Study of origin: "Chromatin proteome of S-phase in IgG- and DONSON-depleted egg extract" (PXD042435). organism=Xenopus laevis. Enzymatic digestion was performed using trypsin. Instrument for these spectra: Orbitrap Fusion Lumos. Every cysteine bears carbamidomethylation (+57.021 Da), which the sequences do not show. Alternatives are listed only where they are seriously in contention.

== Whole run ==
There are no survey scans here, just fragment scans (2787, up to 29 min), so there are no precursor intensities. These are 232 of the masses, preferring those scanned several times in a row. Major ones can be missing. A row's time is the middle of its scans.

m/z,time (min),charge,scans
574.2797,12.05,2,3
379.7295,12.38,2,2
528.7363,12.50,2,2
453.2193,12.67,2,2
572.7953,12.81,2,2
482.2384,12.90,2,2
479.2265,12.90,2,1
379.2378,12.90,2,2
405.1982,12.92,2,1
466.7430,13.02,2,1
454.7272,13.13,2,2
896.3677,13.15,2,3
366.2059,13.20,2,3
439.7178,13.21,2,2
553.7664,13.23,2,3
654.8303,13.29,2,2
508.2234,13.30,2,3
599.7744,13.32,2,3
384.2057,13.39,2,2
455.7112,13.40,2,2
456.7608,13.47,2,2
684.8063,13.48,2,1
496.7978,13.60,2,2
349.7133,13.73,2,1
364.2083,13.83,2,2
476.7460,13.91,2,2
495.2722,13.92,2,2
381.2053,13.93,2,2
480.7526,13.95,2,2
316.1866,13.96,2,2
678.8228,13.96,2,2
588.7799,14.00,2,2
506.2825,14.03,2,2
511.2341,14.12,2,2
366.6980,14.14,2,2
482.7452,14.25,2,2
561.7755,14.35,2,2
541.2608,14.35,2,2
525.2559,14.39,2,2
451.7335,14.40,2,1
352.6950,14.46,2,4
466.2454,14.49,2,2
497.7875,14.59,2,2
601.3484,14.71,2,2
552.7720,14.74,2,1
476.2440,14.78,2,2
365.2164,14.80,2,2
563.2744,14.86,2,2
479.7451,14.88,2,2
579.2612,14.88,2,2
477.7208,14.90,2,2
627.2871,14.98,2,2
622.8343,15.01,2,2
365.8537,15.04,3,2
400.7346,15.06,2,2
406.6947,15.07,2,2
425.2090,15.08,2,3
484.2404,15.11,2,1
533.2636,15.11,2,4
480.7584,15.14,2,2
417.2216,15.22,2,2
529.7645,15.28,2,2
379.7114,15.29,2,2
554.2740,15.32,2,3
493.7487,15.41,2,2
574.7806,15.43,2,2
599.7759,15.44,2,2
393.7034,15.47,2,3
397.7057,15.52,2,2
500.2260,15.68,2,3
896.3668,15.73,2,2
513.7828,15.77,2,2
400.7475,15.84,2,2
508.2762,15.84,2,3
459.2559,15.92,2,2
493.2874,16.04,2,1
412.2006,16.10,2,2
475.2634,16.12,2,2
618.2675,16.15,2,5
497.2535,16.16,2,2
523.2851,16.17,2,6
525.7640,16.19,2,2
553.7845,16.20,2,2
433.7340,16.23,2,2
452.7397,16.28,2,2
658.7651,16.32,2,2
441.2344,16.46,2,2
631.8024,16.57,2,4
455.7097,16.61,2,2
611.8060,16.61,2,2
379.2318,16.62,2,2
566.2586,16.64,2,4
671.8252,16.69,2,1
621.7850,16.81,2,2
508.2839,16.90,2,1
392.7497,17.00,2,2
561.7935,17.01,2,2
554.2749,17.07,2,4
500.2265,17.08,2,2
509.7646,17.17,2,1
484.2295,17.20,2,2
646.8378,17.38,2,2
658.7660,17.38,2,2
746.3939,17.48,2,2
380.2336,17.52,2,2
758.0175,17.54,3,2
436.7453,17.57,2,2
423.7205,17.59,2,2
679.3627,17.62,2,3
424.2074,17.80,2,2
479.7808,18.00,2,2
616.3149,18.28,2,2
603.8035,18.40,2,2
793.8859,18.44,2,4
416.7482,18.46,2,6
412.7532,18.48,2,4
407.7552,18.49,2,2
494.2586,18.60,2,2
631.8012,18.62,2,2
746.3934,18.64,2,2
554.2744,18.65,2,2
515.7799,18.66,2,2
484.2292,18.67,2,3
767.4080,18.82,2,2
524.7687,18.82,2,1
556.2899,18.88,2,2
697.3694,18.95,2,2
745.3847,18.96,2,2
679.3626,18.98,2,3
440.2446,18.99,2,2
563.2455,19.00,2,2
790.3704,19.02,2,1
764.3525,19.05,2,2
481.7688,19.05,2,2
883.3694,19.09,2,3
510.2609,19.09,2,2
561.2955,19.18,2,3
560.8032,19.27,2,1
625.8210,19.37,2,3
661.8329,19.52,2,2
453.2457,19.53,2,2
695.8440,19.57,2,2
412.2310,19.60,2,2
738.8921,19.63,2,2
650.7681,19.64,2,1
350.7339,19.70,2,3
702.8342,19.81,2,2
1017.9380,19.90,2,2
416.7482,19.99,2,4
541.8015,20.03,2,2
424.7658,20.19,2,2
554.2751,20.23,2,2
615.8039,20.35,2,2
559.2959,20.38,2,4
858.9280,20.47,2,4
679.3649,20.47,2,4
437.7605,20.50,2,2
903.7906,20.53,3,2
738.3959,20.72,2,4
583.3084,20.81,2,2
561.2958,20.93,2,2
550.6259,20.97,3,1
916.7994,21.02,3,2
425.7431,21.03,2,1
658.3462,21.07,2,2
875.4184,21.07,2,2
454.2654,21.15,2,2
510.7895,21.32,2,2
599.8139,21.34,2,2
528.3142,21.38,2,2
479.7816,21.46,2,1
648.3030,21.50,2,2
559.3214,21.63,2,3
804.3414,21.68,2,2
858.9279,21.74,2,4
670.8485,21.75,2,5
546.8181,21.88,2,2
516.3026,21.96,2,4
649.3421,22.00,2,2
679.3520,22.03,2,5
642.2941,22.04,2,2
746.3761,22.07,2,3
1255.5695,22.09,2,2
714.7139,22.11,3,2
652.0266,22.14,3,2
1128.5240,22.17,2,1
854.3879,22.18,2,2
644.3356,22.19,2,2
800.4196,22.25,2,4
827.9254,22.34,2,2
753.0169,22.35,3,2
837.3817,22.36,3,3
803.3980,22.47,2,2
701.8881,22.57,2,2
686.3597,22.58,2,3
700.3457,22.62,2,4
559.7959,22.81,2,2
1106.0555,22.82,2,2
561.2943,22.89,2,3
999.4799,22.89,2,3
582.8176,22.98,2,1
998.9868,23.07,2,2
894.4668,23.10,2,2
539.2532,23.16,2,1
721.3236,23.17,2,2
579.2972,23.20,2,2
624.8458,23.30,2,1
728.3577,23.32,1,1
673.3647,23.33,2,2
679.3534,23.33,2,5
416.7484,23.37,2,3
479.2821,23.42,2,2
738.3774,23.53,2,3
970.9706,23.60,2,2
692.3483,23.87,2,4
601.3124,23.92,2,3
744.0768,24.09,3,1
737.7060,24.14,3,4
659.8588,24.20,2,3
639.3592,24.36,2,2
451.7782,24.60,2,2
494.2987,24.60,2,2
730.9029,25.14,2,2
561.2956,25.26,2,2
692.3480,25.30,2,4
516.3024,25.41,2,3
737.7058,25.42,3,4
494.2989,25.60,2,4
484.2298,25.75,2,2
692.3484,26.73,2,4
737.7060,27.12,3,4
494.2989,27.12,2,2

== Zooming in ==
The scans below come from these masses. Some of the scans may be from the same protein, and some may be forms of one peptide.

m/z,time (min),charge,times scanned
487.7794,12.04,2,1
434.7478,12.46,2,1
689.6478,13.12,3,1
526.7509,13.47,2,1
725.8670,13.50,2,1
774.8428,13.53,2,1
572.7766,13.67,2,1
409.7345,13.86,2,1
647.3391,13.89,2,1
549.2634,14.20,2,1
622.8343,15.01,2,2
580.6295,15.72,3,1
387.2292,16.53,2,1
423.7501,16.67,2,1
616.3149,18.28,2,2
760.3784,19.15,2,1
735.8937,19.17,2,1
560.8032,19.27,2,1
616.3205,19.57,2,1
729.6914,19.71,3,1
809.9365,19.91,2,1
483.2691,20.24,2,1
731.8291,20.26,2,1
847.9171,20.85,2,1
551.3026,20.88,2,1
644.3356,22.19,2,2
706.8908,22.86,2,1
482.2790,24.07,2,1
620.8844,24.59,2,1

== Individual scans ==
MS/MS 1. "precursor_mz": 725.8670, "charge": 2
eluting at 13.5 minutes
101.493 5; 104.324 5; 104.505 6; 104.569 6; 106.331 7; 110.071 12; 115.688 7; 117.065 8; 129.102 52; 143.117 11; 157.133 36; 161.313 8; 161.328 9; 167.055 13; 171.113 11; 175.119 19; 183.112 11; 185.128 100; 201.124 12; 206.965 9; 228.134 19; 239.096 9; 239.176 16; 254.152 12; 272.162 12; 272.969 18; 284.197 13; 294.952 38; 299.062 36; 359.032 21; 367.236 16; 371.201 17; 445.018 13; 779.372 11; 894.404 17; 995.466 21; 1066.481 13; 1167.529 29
Likeliest peptide: IAVTATDKNTCTR
Conf.: 0.99
From: Replication timing regulatory factor 1 S homeolog (rif1.S, I6N3H5)
Labelled peaks:
143.12: internal AV-CO
157.13: a2
171.11: internal AV
175.12: y1
183.11: internal VT-H2O
185.13: b2
201.12: internal VT
272.16: internal AVT
284.20: b3
367.24: b4-H2O
779.37: y6
894.40: y7
995.47: y8
1066.48: y9
1167.53: y10

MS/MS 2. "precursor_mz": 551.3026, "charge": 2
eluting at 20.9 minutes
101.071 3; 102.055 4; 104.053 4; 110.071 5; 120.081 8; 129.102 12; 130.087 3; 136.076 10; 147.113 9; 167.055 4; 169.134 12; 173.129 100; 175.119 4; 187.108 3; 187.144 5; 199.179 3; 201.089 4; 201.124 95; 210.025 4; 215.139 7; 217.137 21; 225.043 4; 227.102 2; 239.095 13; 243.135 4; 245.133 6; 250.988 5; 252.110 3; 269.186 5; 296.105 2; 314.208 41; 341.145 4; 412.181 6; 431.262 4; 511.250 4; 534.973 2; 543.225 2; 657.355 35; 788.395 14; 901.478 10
Likeliest peptide: SLLMPENAVK
Conf.: 0.99
From: Replication timing regulatory factor 1 S homeolog (rif1.S, I6N3H5)
Labelled peaks:
102.06: imm E
104.05: imm M
129.10: y1-H2O
130.09: y1-NH3
147.11: y1
173.13: a2
201.12: b2
217.14: internal LM-CO
227.10: internal PE
245.13: internal LM
314.21: b3
341.15: internal PEN
412.18: internal PENA
431.26: y4
511.25: internal PENAV
657.36: y6
788.40: y7
901.48: y8

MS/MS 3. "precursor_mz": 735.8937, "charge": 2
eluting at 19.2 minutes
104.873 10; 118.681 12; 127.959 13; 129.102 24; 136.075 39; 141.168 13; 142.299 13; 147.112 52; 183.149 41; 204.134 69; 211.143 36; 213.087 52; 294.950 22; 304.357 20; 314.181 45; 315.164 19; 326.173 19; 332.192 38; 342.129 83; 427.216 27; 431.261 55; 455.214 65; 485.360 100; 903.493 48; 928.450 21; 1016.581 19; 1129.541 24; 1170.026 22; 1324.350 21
Likeliest peptide: LPDEISGQTVVQGK
Conf.: 0.99
From: Replication timing regulatory factor 1 S homeolog (rif1.S, I6N3H5)
Labelled peaks:
129.10: y1-H2O
147.11: y1
183.15: a2
204.13: y2
211.14: b2
213.09: internal PD
314.18: y3-H2O
315.16: y3-NH3
326.17: b3
332.19: y3
342.13: internal PDE
427.22: a4
431.26: y4
455.21: b4
903.49: y9
1016.58: y10

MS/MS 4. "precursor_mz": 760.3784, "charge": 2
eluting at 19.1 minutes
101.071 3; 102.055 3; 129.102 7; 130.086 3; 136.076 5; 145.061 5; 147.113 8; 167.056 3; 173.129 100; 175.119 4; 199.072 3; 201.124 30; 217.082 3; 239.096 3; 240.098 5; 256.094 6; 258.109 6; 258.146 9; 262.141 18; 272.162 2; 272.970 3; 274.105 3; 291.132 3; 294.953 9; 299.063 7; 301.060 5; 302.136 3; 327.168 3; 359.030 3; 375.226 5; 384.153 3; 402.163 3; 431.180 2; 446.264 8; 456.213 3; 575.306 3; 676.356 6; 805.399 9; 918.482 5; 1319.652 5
Likeliest peptide: SIGSEQIETEAIDK
Conf.: 0.99
From: Treslin (ticrr, D3IUT5)
Labelled peaks:
101.07: imm Q
102.06: imm E
129.10: y1-H2O
130.09: y1-NH3
145.06: internal GS
147.11: y1
173.13: a2
199.07: internal SE-H2O
201.12: b2
217.08: internal SE
240.10: internal EQ-H2O
256.09: internal GSE-H2O
258.11: internal EQ
258.15: b3
262.14: y2
274.11: internal GSE
302.14: internal TEA
327.17: b4-H2O
375.23: y3
402.16: internal GSEQ
431.18: internal ETEA
446.26: y4
456.21: b5-H2O
575.31: y5
676.36: y6
805.40: y7
918.48: y8
1319.65: y12

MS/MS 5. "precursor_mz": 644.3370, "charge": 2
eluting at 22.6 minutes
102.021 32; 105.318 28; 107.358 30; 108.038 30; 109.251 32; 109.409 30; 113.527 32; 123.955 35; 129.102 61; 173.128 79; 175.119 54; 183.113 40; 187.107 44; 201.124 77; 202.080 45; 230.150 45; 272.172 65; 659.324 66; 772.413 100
Likeliest peptide: LSTDVINSWPR
Conf.: 0.99
From: Treslin (ticrr, D3IUT5)
Labelled peaks:
173.13: a2
175.12: y1
183.11: b2-H2O
201.12: b2
272.17: y2
659.32: y5
772.41: y6

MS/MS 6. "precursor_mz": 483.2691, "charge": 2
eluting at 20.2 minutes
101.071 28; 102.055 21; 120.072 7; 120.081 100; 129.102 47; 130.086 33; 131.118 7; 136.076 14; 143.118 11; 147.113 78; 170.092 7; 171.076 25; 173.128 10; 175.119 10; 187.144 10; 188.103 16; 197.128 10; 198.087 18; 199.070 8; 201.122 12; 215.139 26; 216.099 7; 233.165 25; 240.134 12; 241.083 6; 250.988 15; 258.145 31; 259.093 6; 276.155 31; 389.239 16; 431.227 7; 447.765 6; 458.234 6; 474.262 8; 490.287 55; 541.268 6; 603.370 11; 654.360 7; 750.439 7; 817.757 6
Likeliest peptide: QSFITLEK
Conf.: 0.99
From: Replication timing regulatory factor 1 S homeolog (rif1.S, I6N3H5)
Labelled peaks:
101.07: a1
102.06: imm E
120.08: imm F
129.10: y1-H2O
130.09: y1-NH3
147.11: y1
187.14: internal IT-CO
188.10: a2
197.13: internal IT-H2O
198.09: b2-H2O
199.07: b2-NH3
215.14: internal IT
216.10: b2
258.15: y2-H2O
276.16: y2
389.24: y3
474.26: prec-H2O²⁺
490.29: y4
603.37: y5
750.44: y6

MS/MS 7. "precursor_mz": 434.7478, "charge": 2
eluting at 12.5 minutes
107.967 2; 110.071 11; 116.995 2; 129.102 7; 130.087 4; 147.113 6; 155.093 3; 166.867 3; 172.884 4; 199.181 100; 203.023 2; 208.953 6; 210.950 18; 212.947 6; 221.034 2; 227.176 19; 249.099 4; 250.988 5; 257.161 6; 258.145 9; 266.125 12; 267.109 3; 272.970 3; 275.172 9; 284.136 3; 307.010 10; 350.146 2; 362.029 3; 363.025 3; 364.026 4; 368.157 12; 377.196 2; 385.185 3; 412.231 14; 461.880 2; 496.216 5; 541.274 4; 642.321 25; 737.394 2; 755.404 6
Likeliest peptide: LLTEHQK
Conf.: 0.99
From: Replication timing regulatory factor 1 S homeolog (rif1.S, I6N3H5)
Labelled peaks:
110.07: imm H
129.10: y1-H2O
130.09: y1-NH3
147.11: y1
199.18: a2
227.18: b2
249.10: internal EH-H2O
257.16: y2-H2O
258.15: y2-NH3
266.13: internal HQ
267.11: internal EH
275.17: y2
350.15: internal TEH-H2O
368.16: internal TEH
412.23: y3
496.22: internal TEHQ
541.27: y4
642.32: y5
737.39: y6-H2O
755.40: y6

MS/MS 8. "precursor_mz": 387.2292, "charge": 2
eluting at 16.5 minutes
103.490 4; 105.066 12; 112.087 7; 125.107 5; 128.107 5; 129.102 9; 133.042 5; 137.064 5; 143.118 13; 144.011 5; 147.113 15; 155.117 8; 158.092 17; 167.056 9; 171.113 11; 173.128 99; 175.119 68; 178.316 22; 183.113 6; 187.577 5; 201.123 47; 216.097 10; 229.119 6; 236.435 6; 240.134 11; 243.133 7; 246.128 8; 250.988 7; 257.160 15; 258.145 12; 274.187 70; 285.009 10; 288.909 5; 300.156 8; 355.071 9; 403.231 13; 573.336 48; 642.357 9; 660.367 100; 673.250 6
Likeliest peptide: ISGIEVR
Conf.: 0.99
From: Replication timing regulatory factor 1 S homeolog (rif1.S, I6N3H5)
Labelled peaks:
112.09: imm R-NH3
143.12: internal GI-CO
158.09: y1-NH3
171.11: internal GI
173.13: a2
175.12: y1
183.11: b2-H2O
201.12: b2
229.12: internal EV
240.13: b3-H2O
243.13: internal IE
257.16: y2-NH3
258.15: b3
274.19: y2
300.16: internal GIE
403.23: y3
573.34: y5
642.36: y6-H2O
660.37: y6

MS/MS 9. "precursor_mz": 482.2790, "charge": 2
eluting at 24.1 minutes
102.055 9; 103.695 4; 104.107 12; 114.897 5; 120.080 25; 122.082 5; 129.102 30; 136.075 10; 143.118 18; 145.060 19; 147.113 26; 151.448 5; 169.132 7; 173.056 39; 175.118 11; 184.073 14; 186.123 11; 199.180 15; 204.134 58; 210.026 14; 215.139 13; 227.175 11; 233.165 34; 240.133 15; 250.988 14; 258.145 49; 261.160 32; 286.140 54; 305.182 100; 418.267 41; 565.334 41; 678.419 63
Likeliest peptide: DGILFLTGK
Conf.: 0.99
From: Treslin (ticrr, D3IUT5)
Labelled peaks:
120.08: imm F
129.10: y1-H2O
145.06: a2
147.11: y1
173.06: b2
186.12: y2-H2O
199.18: internal IL-CO
204.13: y2
215.14: internal LT
227.18: internal IL
233.17: internal LF-CO
258.15: a3
261.16: internal LF
286.14: b3
305.18: y3
418.27: y4
565.33: y5
678.42: y6

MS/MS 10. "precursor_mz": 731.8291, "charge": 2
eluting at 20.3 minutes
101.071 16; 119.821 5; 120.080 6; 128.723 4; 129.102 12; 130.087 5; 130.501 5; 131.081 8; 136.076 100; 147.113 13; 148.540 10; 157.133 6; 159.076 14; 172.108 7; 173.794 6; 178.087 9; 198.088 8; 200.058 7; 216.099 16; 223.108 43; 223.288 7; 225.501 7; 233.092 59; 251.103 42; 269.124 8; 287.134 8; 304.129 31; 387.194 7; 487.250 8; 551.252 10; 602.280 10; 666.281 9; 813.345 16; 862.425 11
Likeliest peptide: YSASQLFDM[+15.9949]QEK
Conf.: 0.90
From: Replication timing regulatory factor 1 S homeolog (rif1.S, I6N3H5)
Labelled peaks:
101.07: imm Q
120.08: imm F
129.10: y1-H2O
130.09: y1-NH3
131.08: internal SA-CO
136.08: imm Y
147.11: y1
159.08: internal SA
198.09: internal SQ-H2O
216.10: internal SQ
223.11: a2
233.09: b2-H2O
251.10: b2
269.12: internal ASQ-H2O
287.13: internal ASQ
304.13: b3-H2O
387.19: y3-NH3
487.25: y4-CH4SO
551.25: y4
602.28: y5-CH4SO
666.28: y5
813.35: y6
862.43: y7-CH4SO

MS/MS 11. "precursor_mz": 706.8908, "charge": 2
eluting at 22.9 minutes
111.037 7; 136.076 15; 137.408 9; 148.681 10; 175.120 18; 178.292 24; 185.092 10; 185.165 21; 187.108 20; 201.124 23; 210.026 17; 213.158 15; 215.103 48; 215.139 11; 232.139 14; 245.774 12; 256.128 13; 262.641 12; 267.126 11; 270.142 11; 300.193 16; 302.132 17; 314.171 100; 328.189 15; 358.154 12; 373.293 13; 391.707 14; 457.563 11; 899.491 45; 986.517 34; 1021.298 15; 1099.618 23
Likeliest peptide: VDVISPALVASEGR
Conf.: 0.90
From: Mki67 protein (mki67, Q0VA85)
Labelled peaks:
175.12: y1
185.09: internal SP
185.17: internal VI-CO
187.11: a2
201.12: internal IS
213.16: internal VI
215.10: b2
232.14: y2
256.13: internal SPA
300.19: internal VIS
314.17: b3
328.19: internal DVI
899.49: y9
986.52: y10
1099.62: y11

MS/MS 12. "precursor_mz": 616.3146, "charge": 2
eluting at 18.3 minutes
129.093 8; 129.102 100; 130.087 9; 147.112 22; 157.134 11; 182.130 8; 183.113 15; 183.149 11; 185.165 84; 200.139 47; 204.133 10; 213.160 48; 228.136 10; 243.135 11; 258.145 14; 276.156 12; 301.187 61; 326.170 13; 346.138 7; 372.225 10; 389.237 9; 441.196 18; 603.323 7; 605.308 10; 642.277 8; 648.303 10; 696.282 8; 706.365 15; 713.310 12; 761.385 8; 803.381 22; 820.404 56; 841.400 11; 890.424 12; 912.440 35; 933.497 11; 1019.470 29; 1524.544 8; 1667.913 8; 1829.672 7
Likeliest peptide: VLEELM[+15.9949]EAPGK
Conf.: 0.99
From: Replication timing regulatory factor 1 S homeolog (rif1.S, I6N3H5)
Labelled peaks:
129.10: y1-H2O
130.09: y1-NH3
147.11: y1
185.17: a2
204.13: y2
213.16: b2
301.19: y3
372.23: y4
648.30: y6
761.39: y7
890.42: y8
1019.47: y9

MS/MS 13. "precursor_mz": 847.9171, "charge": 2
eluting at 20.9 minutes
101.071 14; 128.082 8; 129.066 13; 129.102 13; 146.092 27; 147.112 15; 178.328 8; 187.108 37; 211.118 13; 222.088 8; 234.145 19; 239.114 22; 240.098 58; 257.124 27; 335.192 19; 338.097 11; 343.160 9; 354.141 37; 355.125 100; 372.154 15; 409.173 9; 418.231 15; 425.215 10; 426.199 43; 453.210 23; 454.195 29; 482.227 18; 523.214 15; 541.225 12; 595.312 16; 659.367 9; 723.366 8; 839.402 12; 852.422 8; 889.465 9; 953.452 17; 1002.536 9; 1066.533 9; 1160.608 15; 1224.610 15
Likeliest peptide: QQDVSALTEQLM[+15.9949]TSK
Conf.: 0.99
From: Replication timing regulatory factor 1 S homeolog (rif1.S, I6N3H5)
Labelled peaks:
101.07: a1
129.10: y1-H2O
147.11: y1
187.11: internal VS
234.15: y2
239.11: b2-H2O
240.10: b2-NH3
257.12: b2
335.19: y3
343.16: internal QDV
354.14: b3-H2O
355.13: b3-NH3
372.15: b3
418.23: y4-CH4SO
453.21: b4-H2O
454.20: b4-NH3
482.23: y4
541.23: b5-NH3
595.31: y5
659.37: y6-CH4SO
723.37: y6
839.40: prec-NH3²⁺
852.42: y7
889.47: y8-CH4SO
953.45: y8
1066.53: y9
1160.61: y11-CH4SO
1224.61: y11

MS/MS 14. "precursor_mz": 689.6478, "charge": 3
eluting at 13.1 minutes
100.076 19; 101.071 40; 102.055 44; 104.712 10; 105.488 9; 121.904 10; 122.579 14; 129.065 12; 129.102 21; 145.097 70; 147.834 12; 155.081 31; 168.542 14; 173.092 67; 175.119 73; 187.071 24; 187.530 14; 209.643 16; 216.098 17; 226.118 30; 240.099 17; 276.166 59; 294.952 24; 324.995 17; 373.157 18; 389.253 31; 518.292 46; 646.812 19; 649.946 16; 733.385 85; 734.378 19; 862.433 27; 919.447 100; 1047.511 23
Likeliest peptide: ATAM[+15.9949]KQDEEQGESQEITR
Conf.: 0.99
From: Replication timing regulatory factor 1 S homeolog (rif1.S, I6N3H5)
Labelled peaks:
101.07: imm Q
102.06: imm E
145.10: a2
155.08: b2-H2O
173.09: b2
175.12: y1
187.07: internal GE
216.10: internal SQ
226.12: b3-H2O
276.17: y2
373.16: b4-H2O
389.25: y3
518.29: y4
733.39: y6
862.43: y7
919.45: y8
1047.51: y9

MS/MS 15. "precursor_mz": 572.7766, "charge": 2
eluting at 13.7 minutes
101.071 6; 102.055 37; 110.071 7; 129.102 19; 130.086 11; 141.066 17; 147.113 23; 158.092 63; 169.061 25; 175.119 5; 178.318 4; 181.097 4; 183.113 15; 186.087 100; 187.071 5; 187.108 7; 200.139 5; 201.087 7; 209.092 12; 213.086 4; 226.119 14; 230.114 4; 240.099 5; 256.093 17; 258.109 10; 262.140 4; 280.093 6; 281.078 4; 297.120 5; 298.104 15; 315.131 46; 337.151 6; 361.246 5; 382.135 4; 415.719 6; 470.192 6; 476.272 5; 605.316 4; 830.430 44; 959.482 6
Likeliest peptide: NAEPQEDTIK
Conf.: 0.99
From: Replication timing regulatory factor 1 S homeolog (rif1.S, I6N3H5)
Labelled peaks:
101.07: imm Q
102.06: imm E
129.10: y1-H2O
130.09: y1-NH3
147.11: y1
158.09: a2
169.06: b2-NH3
186.09: b2
201.09: internal AE
226.12: internal PQ
230.11: internal QE-CO
240.10: internal QE-H2O
258.11: internal QE
297.12: b3-H2O
298.10: b3-NH3
315.13: b3
361.25: y3
415.72: y7²⁺
470.19: internal PQED
476.27: y4
605.32: y5
830.43: y7
959.48: y8

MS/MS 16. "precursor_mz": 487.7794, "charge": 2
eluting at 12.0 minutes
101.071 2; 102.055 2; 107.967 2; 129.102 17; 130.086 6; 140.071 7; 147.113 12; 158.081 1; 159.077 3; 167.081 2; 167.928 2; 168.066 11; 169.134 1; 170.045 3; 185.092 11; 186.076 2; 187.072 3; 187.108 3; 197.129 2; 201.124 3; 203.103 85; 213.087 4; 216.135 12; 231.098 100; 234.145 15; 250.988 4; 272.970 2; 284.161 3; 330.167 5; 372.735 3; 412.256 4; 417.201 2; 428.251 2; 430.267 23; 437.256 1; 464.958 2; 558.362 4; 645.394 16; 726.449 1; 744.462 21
Likeliest peptide: TEVSKPVSK
Conf.: 0.99
From: Replication timing regulatory factor 1 S homeolog (rif1.S, I6N3H5)
Labelled peaks:
102.06: imm E
129.10: y1-H2O
130.09: y1-NH3
147.11: y1
169.13: internal PV-CO
187.11: internal VS
197.13: internal PV
203.10: a2
213.09: b2-H2O
216.14: y2-H2O
231.10: b2
234.15: y2
284.16: internal PVS
330.17: b3
372.74: y7²⁺
412.26: y4-H2O
417.20: b4
428.25: y8-H2O²⁺
430.27: y4
437.26: y8²⁺
558.36: y5
645.39: y6
726.45: y7-H2O
744.46: y7

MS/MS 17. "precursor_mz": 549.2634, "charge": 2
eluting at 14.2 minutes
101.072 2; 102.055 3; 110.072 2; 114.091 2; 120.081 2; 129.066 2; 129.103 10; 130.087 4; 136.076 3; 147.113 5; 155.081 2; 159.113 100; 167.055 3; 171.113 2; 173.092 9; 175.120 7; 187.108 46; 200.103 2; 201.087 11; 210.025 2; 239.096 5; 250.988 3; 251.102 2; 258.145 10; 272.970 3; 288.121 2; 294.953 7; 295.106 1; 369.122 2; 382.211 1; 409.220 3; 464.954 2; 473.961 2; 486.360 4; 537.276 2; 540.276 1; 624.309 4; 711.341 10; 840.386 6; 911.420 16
Likeliest peptide: SVAESSQSFR
Conf.: 0.95
From: Treslin (ticrr, D3IUT5)
Labelled peaks:
101.07: imm Q
102.06: imm E
120.08: imm F
159.11: a2
171.11: internal VA
173.09: internal AE-CO
175.12: y1
187.11: b2
201.09: internal AE
258.15: b3
288.12: internal AES
409.22: y3
537.28: y4
624.31: y5
711.34: y6
840.39: y7
911.42: y8

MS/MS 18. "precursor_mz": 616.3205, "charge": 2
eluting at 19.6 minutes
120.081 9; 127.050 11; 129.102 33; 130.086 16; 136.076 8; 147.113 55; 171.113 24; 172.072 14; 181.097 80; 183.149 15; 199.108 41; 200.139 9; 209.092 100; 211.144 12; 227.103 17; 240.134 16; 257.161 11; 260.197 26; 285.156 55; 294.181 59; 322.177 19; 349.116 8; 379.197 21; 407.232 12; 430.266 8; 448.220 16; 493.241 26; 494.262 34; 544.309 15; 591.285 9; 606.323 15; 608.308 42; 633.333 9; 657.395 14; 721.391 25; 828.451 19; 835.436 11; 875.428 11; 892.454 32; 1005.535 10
Likeliest peptide: EPLGNLNSM[+15.9949]LK
Conf.: 0.99
From: Replication timing regulatory factor 1 S homeolog (rif1.S, I6N3H5)
Labelled peaks:
129.10: y1-H2O
130.09: y1-NH3
147.11: y1
171.11: internal LG
172.07: internal GN
183.15: internal PL-CO
199.11: a2
209.09: b2-H2O
211.14: internal PL
227.10: b2
260.20: y2
285.16: internal LGN
322.18: b3-H2O
349.12: internal NSM[+15.9949]
379.20: b4-H2O
407.23: y3
430.27: y4-CH4SO
493.24: b5-H2O
494.26: y4
544.31: y5-CH4SO
591.29: y5-NH3
606.32: b6-H2O
608.31: y5
657.40: y6-CH4SO
721.39: y6
835.44: y7
875.43: y8-NH3
892.45: y8
1005.54: y9

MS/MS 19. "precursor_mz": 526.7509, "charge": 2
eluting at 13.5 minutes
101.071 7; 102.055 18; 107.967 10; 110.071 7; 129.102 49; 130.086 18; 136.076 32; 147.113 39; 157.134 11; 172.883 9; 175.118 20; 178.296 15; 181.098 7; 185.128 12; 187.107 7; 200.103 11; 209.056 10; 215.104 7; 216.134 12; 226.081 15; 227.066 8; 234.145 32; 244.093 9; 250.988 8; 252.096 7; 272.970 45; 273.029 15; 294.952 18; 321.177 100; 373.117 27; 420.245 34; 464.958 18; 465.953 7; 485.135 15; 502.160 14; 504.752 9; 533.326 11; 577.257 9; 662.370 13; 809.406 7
Likeliest peptide: ENM[+15.9949]ELVSSK
Conf.: 0.99
From: Replication timing regulatory factor 1 S homeolog (rif1.S, I6N3H5)
Labelled peaks:
102.06: a1
129.10: y1-H2O
130.09: y1-NH3
147.11: y1
187.11: internal VS
216.13: y2-H2O
226.08: b2-H2O
227.07: b2-NH3
234.15: y2
244.09: b2
321.18: y3
373.12: b3-H2O
420.25: y4
502.16: b4-H2O
533.33: y5
662.37: y6
809.41: y7

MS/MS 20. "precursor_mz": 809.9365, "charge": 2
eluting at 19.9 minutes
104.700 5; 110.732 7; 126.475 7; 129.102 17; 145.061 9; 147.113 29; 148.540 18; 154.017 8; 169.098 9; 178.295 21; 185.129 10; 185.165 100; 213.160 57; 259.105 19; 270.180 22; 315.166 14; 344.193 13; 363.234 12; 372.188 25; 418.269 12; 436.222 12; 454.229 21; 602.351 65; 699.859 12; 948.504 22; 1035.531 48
Likeliest peptide: VLGSNLSSSATPSSALK
Conf.: 0.90
From: Treslin (ticrr, D3IUT5)
Labelled peaks:
129.10: y1-H2O
145.06: internal GS
147.11: y1
185.13: internal AL
185.17: a2
213.16: b2
259.11: internal GSN
270.18: b3
315.17: internal SNL
372.19: internal LGSN
418.27: y4
454.23: b5-NH3
602.35: y6
948.50: y10
1035.53: y11

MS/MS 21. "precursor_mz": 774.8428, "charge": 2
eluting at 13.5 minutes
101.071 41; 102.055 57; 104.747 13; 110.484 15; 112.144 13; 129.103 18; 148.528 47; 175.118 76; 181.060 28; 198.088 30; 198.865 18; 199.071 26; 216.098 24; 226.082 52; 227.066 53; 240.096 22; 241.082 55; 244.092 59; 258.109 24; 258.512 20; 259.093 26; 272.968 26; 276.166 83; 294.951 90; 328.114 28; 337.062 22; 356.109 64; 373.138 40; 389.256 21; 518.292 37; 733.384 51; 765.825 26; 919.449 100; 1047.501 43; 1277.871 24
Relative to scan 14, this peptide measures about 518.25 Da lighter. Shared peaks include scan 14's y1, y2, y3, y4, y6, y8 and y9.
Likeliest peptide: QDEEQGESQEITR
Conf.: 0.99
From: Replication timing regulatory factor 1 S homeolog (rif1.S, I6N3H5)
Labelled peaks:
101.07: a1
102.06: imm E
175.12: y1
216.10: a2
226.08: b2-H2O
227.07: b2-NH3
240.10: internal EQ-H2O
241.08: internal EE-H2O
244.09: b2
258.11: internal EQ
259.09: internal EE
276.17: y2
356.11: b3-NH3
373.14: b3
389.26: y3
518.29: y4
733.38: y6
765.83: prec-H2O²⁺
919.45: y8
1047.50: y9

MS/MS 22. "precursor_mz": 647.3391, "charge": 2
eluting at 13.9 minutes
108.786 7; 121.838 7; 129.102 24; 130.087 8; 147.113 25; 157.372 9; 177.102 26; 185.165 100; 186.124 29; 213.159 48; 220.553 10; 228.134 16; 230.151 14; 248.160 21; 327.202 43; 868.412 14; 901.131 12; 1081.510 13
Likeliest peptide: VLNVTKDM[+15.9949]ETK
Conf.: 0.99
From: Replication timing regulatory factor 1 S homeolog (rif1.S, I6N3H5)
Labelled peaks:
129.10: y1-H2O
130.09: y1-NH3
147.11: y1
185.17: a2
213.16: b2
228.13: internal LN
230.15: y2-H2O
248.16: y2
327.20: b3
868.41: y7
1081.51: y9

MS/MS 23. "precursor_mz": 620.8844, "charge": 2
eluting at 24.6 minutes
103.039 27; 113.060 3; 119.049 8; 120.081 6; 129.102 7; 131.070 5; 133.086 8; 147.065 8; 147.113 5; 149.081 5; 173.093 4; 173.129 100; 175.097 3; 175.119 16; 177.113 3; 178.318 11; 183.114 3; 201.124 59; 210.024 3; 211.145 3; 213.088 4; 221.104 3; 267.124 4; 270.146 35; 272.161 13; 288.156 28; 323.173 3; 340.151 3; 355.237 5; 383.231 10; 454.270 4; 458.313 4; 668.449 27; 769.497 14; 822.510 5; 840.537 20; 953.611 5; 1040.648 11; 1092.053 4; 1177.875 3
Likeliest peptide: SLSLATPLAVIR
Conf.: 0.99
From: Mki67 protein (mki67, Q0VA85)
Labelled peaks:
173.09: internal AT
173.13: a2
175.12: y1
183.11: b2-H2O
201.12: b2
211.15: internal PL
270.15: b3-H2O
272.16: internal SLA
288.16: b3
383.23: b4-H2O
454.27: b5-H2O
458.31: y4
668.45: y6
769.50: y7
822.51: y8-H2O
840.54: y8
953.61: y9
1040.65: y10

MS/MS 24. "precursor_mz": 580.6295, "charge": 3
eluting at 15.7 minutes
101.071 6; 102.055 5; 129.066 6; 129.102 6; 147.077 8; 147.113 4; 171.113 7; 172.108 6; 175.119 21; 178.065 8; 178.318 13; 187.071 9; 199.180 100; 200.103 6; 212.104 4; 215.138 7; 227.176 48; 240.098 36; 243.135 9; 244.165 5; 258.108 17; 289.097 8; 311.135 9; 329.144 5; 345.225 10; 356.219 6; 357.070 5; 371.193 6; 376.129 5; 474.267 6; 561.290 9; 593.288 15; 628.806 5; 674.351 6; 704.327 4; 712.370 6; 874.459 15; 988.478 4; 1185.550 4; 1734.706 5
Likeliest peptide: LLEQAPTQM[+15.9949]THEAVR
Conf.: 0.99
From: Replication timing regulatory factor 1 S homeolog (rif1.S, I6N3H5)
Labelled peaks:
101.07: imm Q
102.06: imm E
171.11: internal AV
172.11: internal QA-CO
175.12: y1
199.18: a2
200.10: internal QA
215.14: internal LE-CO
227.18: b2
240.10: internal EQ-H2O
243.14: internal LE
258.11: internal EQ
311.14: internal EQA-H2O
329.14: internal EQA
345.23: y3
356.22: b3
371.19: internal LEQ
474.27: y4
561.29: y10-CH4SO²⁺
593.29: y10²⁺
628.81: y11²⁺
712.37: y6

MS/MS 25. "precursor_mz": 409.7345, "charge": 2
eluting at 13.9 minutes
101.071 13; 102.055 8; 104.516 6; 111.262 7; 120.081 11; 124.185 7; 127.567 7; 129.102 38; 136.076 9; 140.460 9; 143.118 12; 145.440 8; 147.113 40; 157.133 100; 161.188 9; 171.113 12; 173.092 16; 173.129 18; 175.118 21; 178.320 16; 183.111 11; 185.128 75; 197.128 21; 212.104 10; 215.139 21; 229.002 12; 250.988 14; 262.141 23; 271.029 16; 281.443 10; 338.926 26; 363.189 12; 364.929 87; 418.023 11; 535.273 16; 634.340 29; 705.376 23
Relative to scan 1, this peptide measures about 632.26 Da lighter. The peaks in common include that scan's b2. Shifted by that mass: that scan's y6 to 147.11 (y1 here), y7 to 262.14 (y2 here), y10 to 535.27 (y5 here).
Likeliest peptide: IAVTATDK
Conf.: 0.99
From: Replication timing regulatory factor 1 S homeolog (rif1.S, I6N3H5)
Labelled peaks:
129.10: y1-H2O
143.12: internal AV-CO
147.11: y1
157.13: a2
171.11: internal AV
173.09: internal TA
185.13: b2
262.14: y2
363.19: y3
535.27: y5
634.34: y6
705.38: y7

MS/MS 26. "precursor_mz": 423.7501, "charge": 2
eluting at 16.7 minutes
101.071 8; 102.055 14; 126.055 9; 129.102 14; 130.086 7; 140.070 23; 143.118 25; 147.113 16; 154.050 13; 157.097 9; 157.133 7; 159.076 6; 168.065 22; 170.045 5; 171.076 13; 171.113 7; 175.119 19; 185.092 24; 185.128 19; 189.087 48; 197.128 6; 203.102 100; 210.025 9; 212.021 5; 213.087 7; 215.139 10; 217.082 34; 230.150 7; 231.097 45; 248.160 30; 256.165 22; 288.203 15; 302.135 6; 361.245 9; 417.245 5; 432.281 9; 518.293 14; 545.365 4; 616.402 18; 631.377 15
Likeliest peptide: TEALALTK
Conf.: 0.95
From: Replication timing regulatory factor 1 S homeolog (rif1.S, I6N3H5)
Labelled peaks:
102.06: imm E
129.10: y1-H2O
130.09: y1-NH3
147.11: y1
203.10: a2
213.09: b2-H2O
230.15: y2-H2O
231.10: b2
248.16: y2
256.17: internal ALA
302.14: b3
361.25: y3
432.28: y4
545.37: y5
616.40: y6

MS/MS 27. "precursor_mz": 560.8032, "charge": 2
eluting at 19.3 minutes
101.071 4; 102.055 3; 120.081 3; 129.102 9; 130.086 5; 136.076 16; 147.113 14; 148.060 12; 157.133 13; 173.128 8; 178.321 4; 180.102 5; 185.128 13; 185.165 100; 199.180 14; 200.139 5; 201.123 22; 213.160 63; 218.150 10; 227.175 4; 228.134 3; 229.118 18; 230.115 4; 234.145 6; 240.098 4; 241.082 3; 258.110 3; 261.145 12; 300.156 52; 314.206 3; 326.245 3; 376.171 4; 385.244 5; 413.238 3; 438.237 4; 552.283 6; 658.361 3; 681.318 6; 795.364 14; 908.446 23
Likeliest peptide: VLLNENGFSK
Conf.: 0.99
From: Replication timing regulatory factor 1 S homeolog (rif1.S, I6N3H5)
Labelled peaks:
102.06: imm E
120.08: imm F
129.10: y1-H2O
130.09: y1-NH3
147.11: y1
185.17: a2
199.18: internal LL-CO
200.14: internal LN-CO
213.16: b2
227.18: internal LL
228.13: internal LN
234.15: y2
326.25: b3
438.24: y4
552.28: y5
681.32: y6
795.36: y7
908.45: y8

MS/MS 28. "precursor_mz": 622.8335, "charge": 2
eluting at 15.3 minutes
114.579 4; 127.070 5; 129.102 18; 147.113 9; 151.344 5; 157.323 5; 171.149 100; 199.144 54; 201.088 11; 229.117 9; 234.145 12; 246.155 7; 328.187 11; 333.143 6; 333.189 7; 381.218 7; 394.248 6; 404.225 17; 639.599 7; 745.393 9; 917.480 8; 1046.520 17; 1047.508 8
Likeliest peptide: VVEATNNIASAR
Conf.: 0.99
From: DNA helicase (XELAEV_18038687mg, A0A974C6N1)
Labelled peaks:
171.15: a2
199.14: b2
201.09: internal EA
229.12: internal VE
246.16: y2
328.19: b3
333.19: y3
404.23: y4
745.39: y7
917.48: y9
1046.52: y10

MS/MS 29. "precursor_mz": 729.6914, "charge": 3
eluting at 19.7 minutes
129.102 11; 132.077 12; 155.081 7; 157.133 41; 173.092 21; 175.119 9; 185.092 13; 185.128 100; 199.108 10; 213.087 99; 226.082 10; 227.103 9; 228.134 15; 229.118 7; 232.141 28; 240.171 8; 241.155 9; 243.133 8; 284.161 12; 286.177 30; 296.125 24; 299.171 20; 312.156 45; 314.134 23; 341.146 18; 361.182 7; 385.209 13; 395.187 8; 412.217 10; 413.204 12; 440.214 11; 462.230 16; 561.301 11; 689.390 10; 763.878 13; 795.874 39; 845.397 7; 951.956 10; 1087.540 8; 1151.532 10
Likeliest peptide: LATPDVPENVAM[+15.9949]EDKVTEGR
Conf.: 0.99
From: Replication timing regulatory factor 1 S homeolog (rif1.S, I6N3H5)
Labelled peaks:
157.13: a2
175.12: y1
185.13: b2
232.14: y2
286.18: b3
296.13: internal TPD-H2O
312.16: internal PDV
314.13: internal TPD
341.15: internal PEN
361.18: y3
413.20: internal TPDV
440.21: internal VPEN
462.23: y4
561.30: y5
689.39: y6
763.88: y14-CH4SO²⁺
795.87: y14²⁺
1087.54: y10-CH4SO
1151.53: y10

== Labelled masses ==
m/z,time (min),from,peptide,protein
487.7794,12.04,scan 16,TEVSKPVSK,rif1.S
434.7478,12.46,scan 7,LLTEHQK,rif1.S
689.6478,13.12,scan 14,ATAM[+15.9949]KQDEEQGESQEITR,rif1.S
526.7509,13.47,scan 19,ENM[+15.9949]ELVSSK,rif1.S
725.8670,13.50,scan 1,IAVTATDKNTCTR,rif1.S
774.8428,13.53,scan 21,QDEEQGESQEITR,rif1.S
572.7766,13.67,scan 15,NAEPQEDTIK,rif1.S
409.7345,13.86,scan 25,IAVTATDK,rif1.S
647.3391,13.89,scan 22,VLNVTKDM[+15.9949]ETK,rif1.S
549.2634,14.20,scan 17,SVAESSQSFR,ticrr
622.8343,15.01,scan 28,VVEATNNIASAR,DNA helicase (A0A974C6N1)
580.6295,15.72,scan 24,LLEQAPTQM[+15.9949]THEAVR,rif1.S
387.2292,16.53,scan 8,ISGIEVR,rif1.S
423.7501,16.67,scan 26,TEALALTK,rif1.S
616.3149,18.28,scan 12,VLEELM[+15.9949]EAPGK,rif1.S
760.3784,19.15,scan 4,SIGSEQIETEAIDK,ticrr
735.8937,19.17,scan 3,LPDEISGQTVVQGK,rif1.S
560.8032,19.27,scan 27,VLLNENGFSK,rif1.S
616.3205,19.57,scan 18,EPLGNLNSM[+15.9949]LK,rif1.S
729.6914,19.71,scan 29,LATPDVPENVAM[+15.9949]EDKVTEGR,rif1.S
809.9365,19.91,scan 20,VLGSNLSSSATPSSALK,ticrr
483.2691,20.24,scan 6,QSFITLEK,rif1.S
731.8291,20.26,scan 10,YSASQLFDM[+15.9949]QEK,rif1.S
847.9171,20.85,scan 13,QQDVSALTEQLM[+15.9949]TSK,rif1.S
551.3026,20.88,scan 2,SLLMPENAVK,rif1.S
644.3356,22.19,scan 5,LSTDVINSWPR,ticrr
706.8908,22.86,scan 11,VDVISPALVASEGR,mki67
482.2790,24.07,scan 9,DGILFLTGK,ticrr
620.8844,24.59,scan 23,SLSLATPLAVIR,mki67

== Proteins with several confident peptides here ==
- Scans 1, 2, 3, 6, 7, 8, 10, 12, 13, 14, 15, 16, 18, 19, 21, 22, 24, 25, 26, 27 and 29: 21 peptides of Replication timing regulatory factor 1 S homeolog (rif1.S, I6N3H5). These scans cover residues 109-121, 171-185, 220-234, 333-340, 794-804, 995-1001, 1063-1069, 1128-1137, 1200-1207, 1252-1269, 1276-1285, 1422-1439, 1747-1756, 1818-1828, 1867-1880, 1906-1916, 1978-1997 and 2291-2302 of its 2327 residues.
- Scans 4, 5, 9, 17 and 20: 5 peptides of Treslin (ticrr, D3IUT5). These scans cover residues 293-301, 653-666, 838-847, 1387-1403 and 1754-1764 of its 1985 residues.
- Scans 11 and 23: 2 peptides of Mki67 protein (mki67, Q0VA85). These scans cover residues 377-388 and 1921-1934 of its 2080 residues.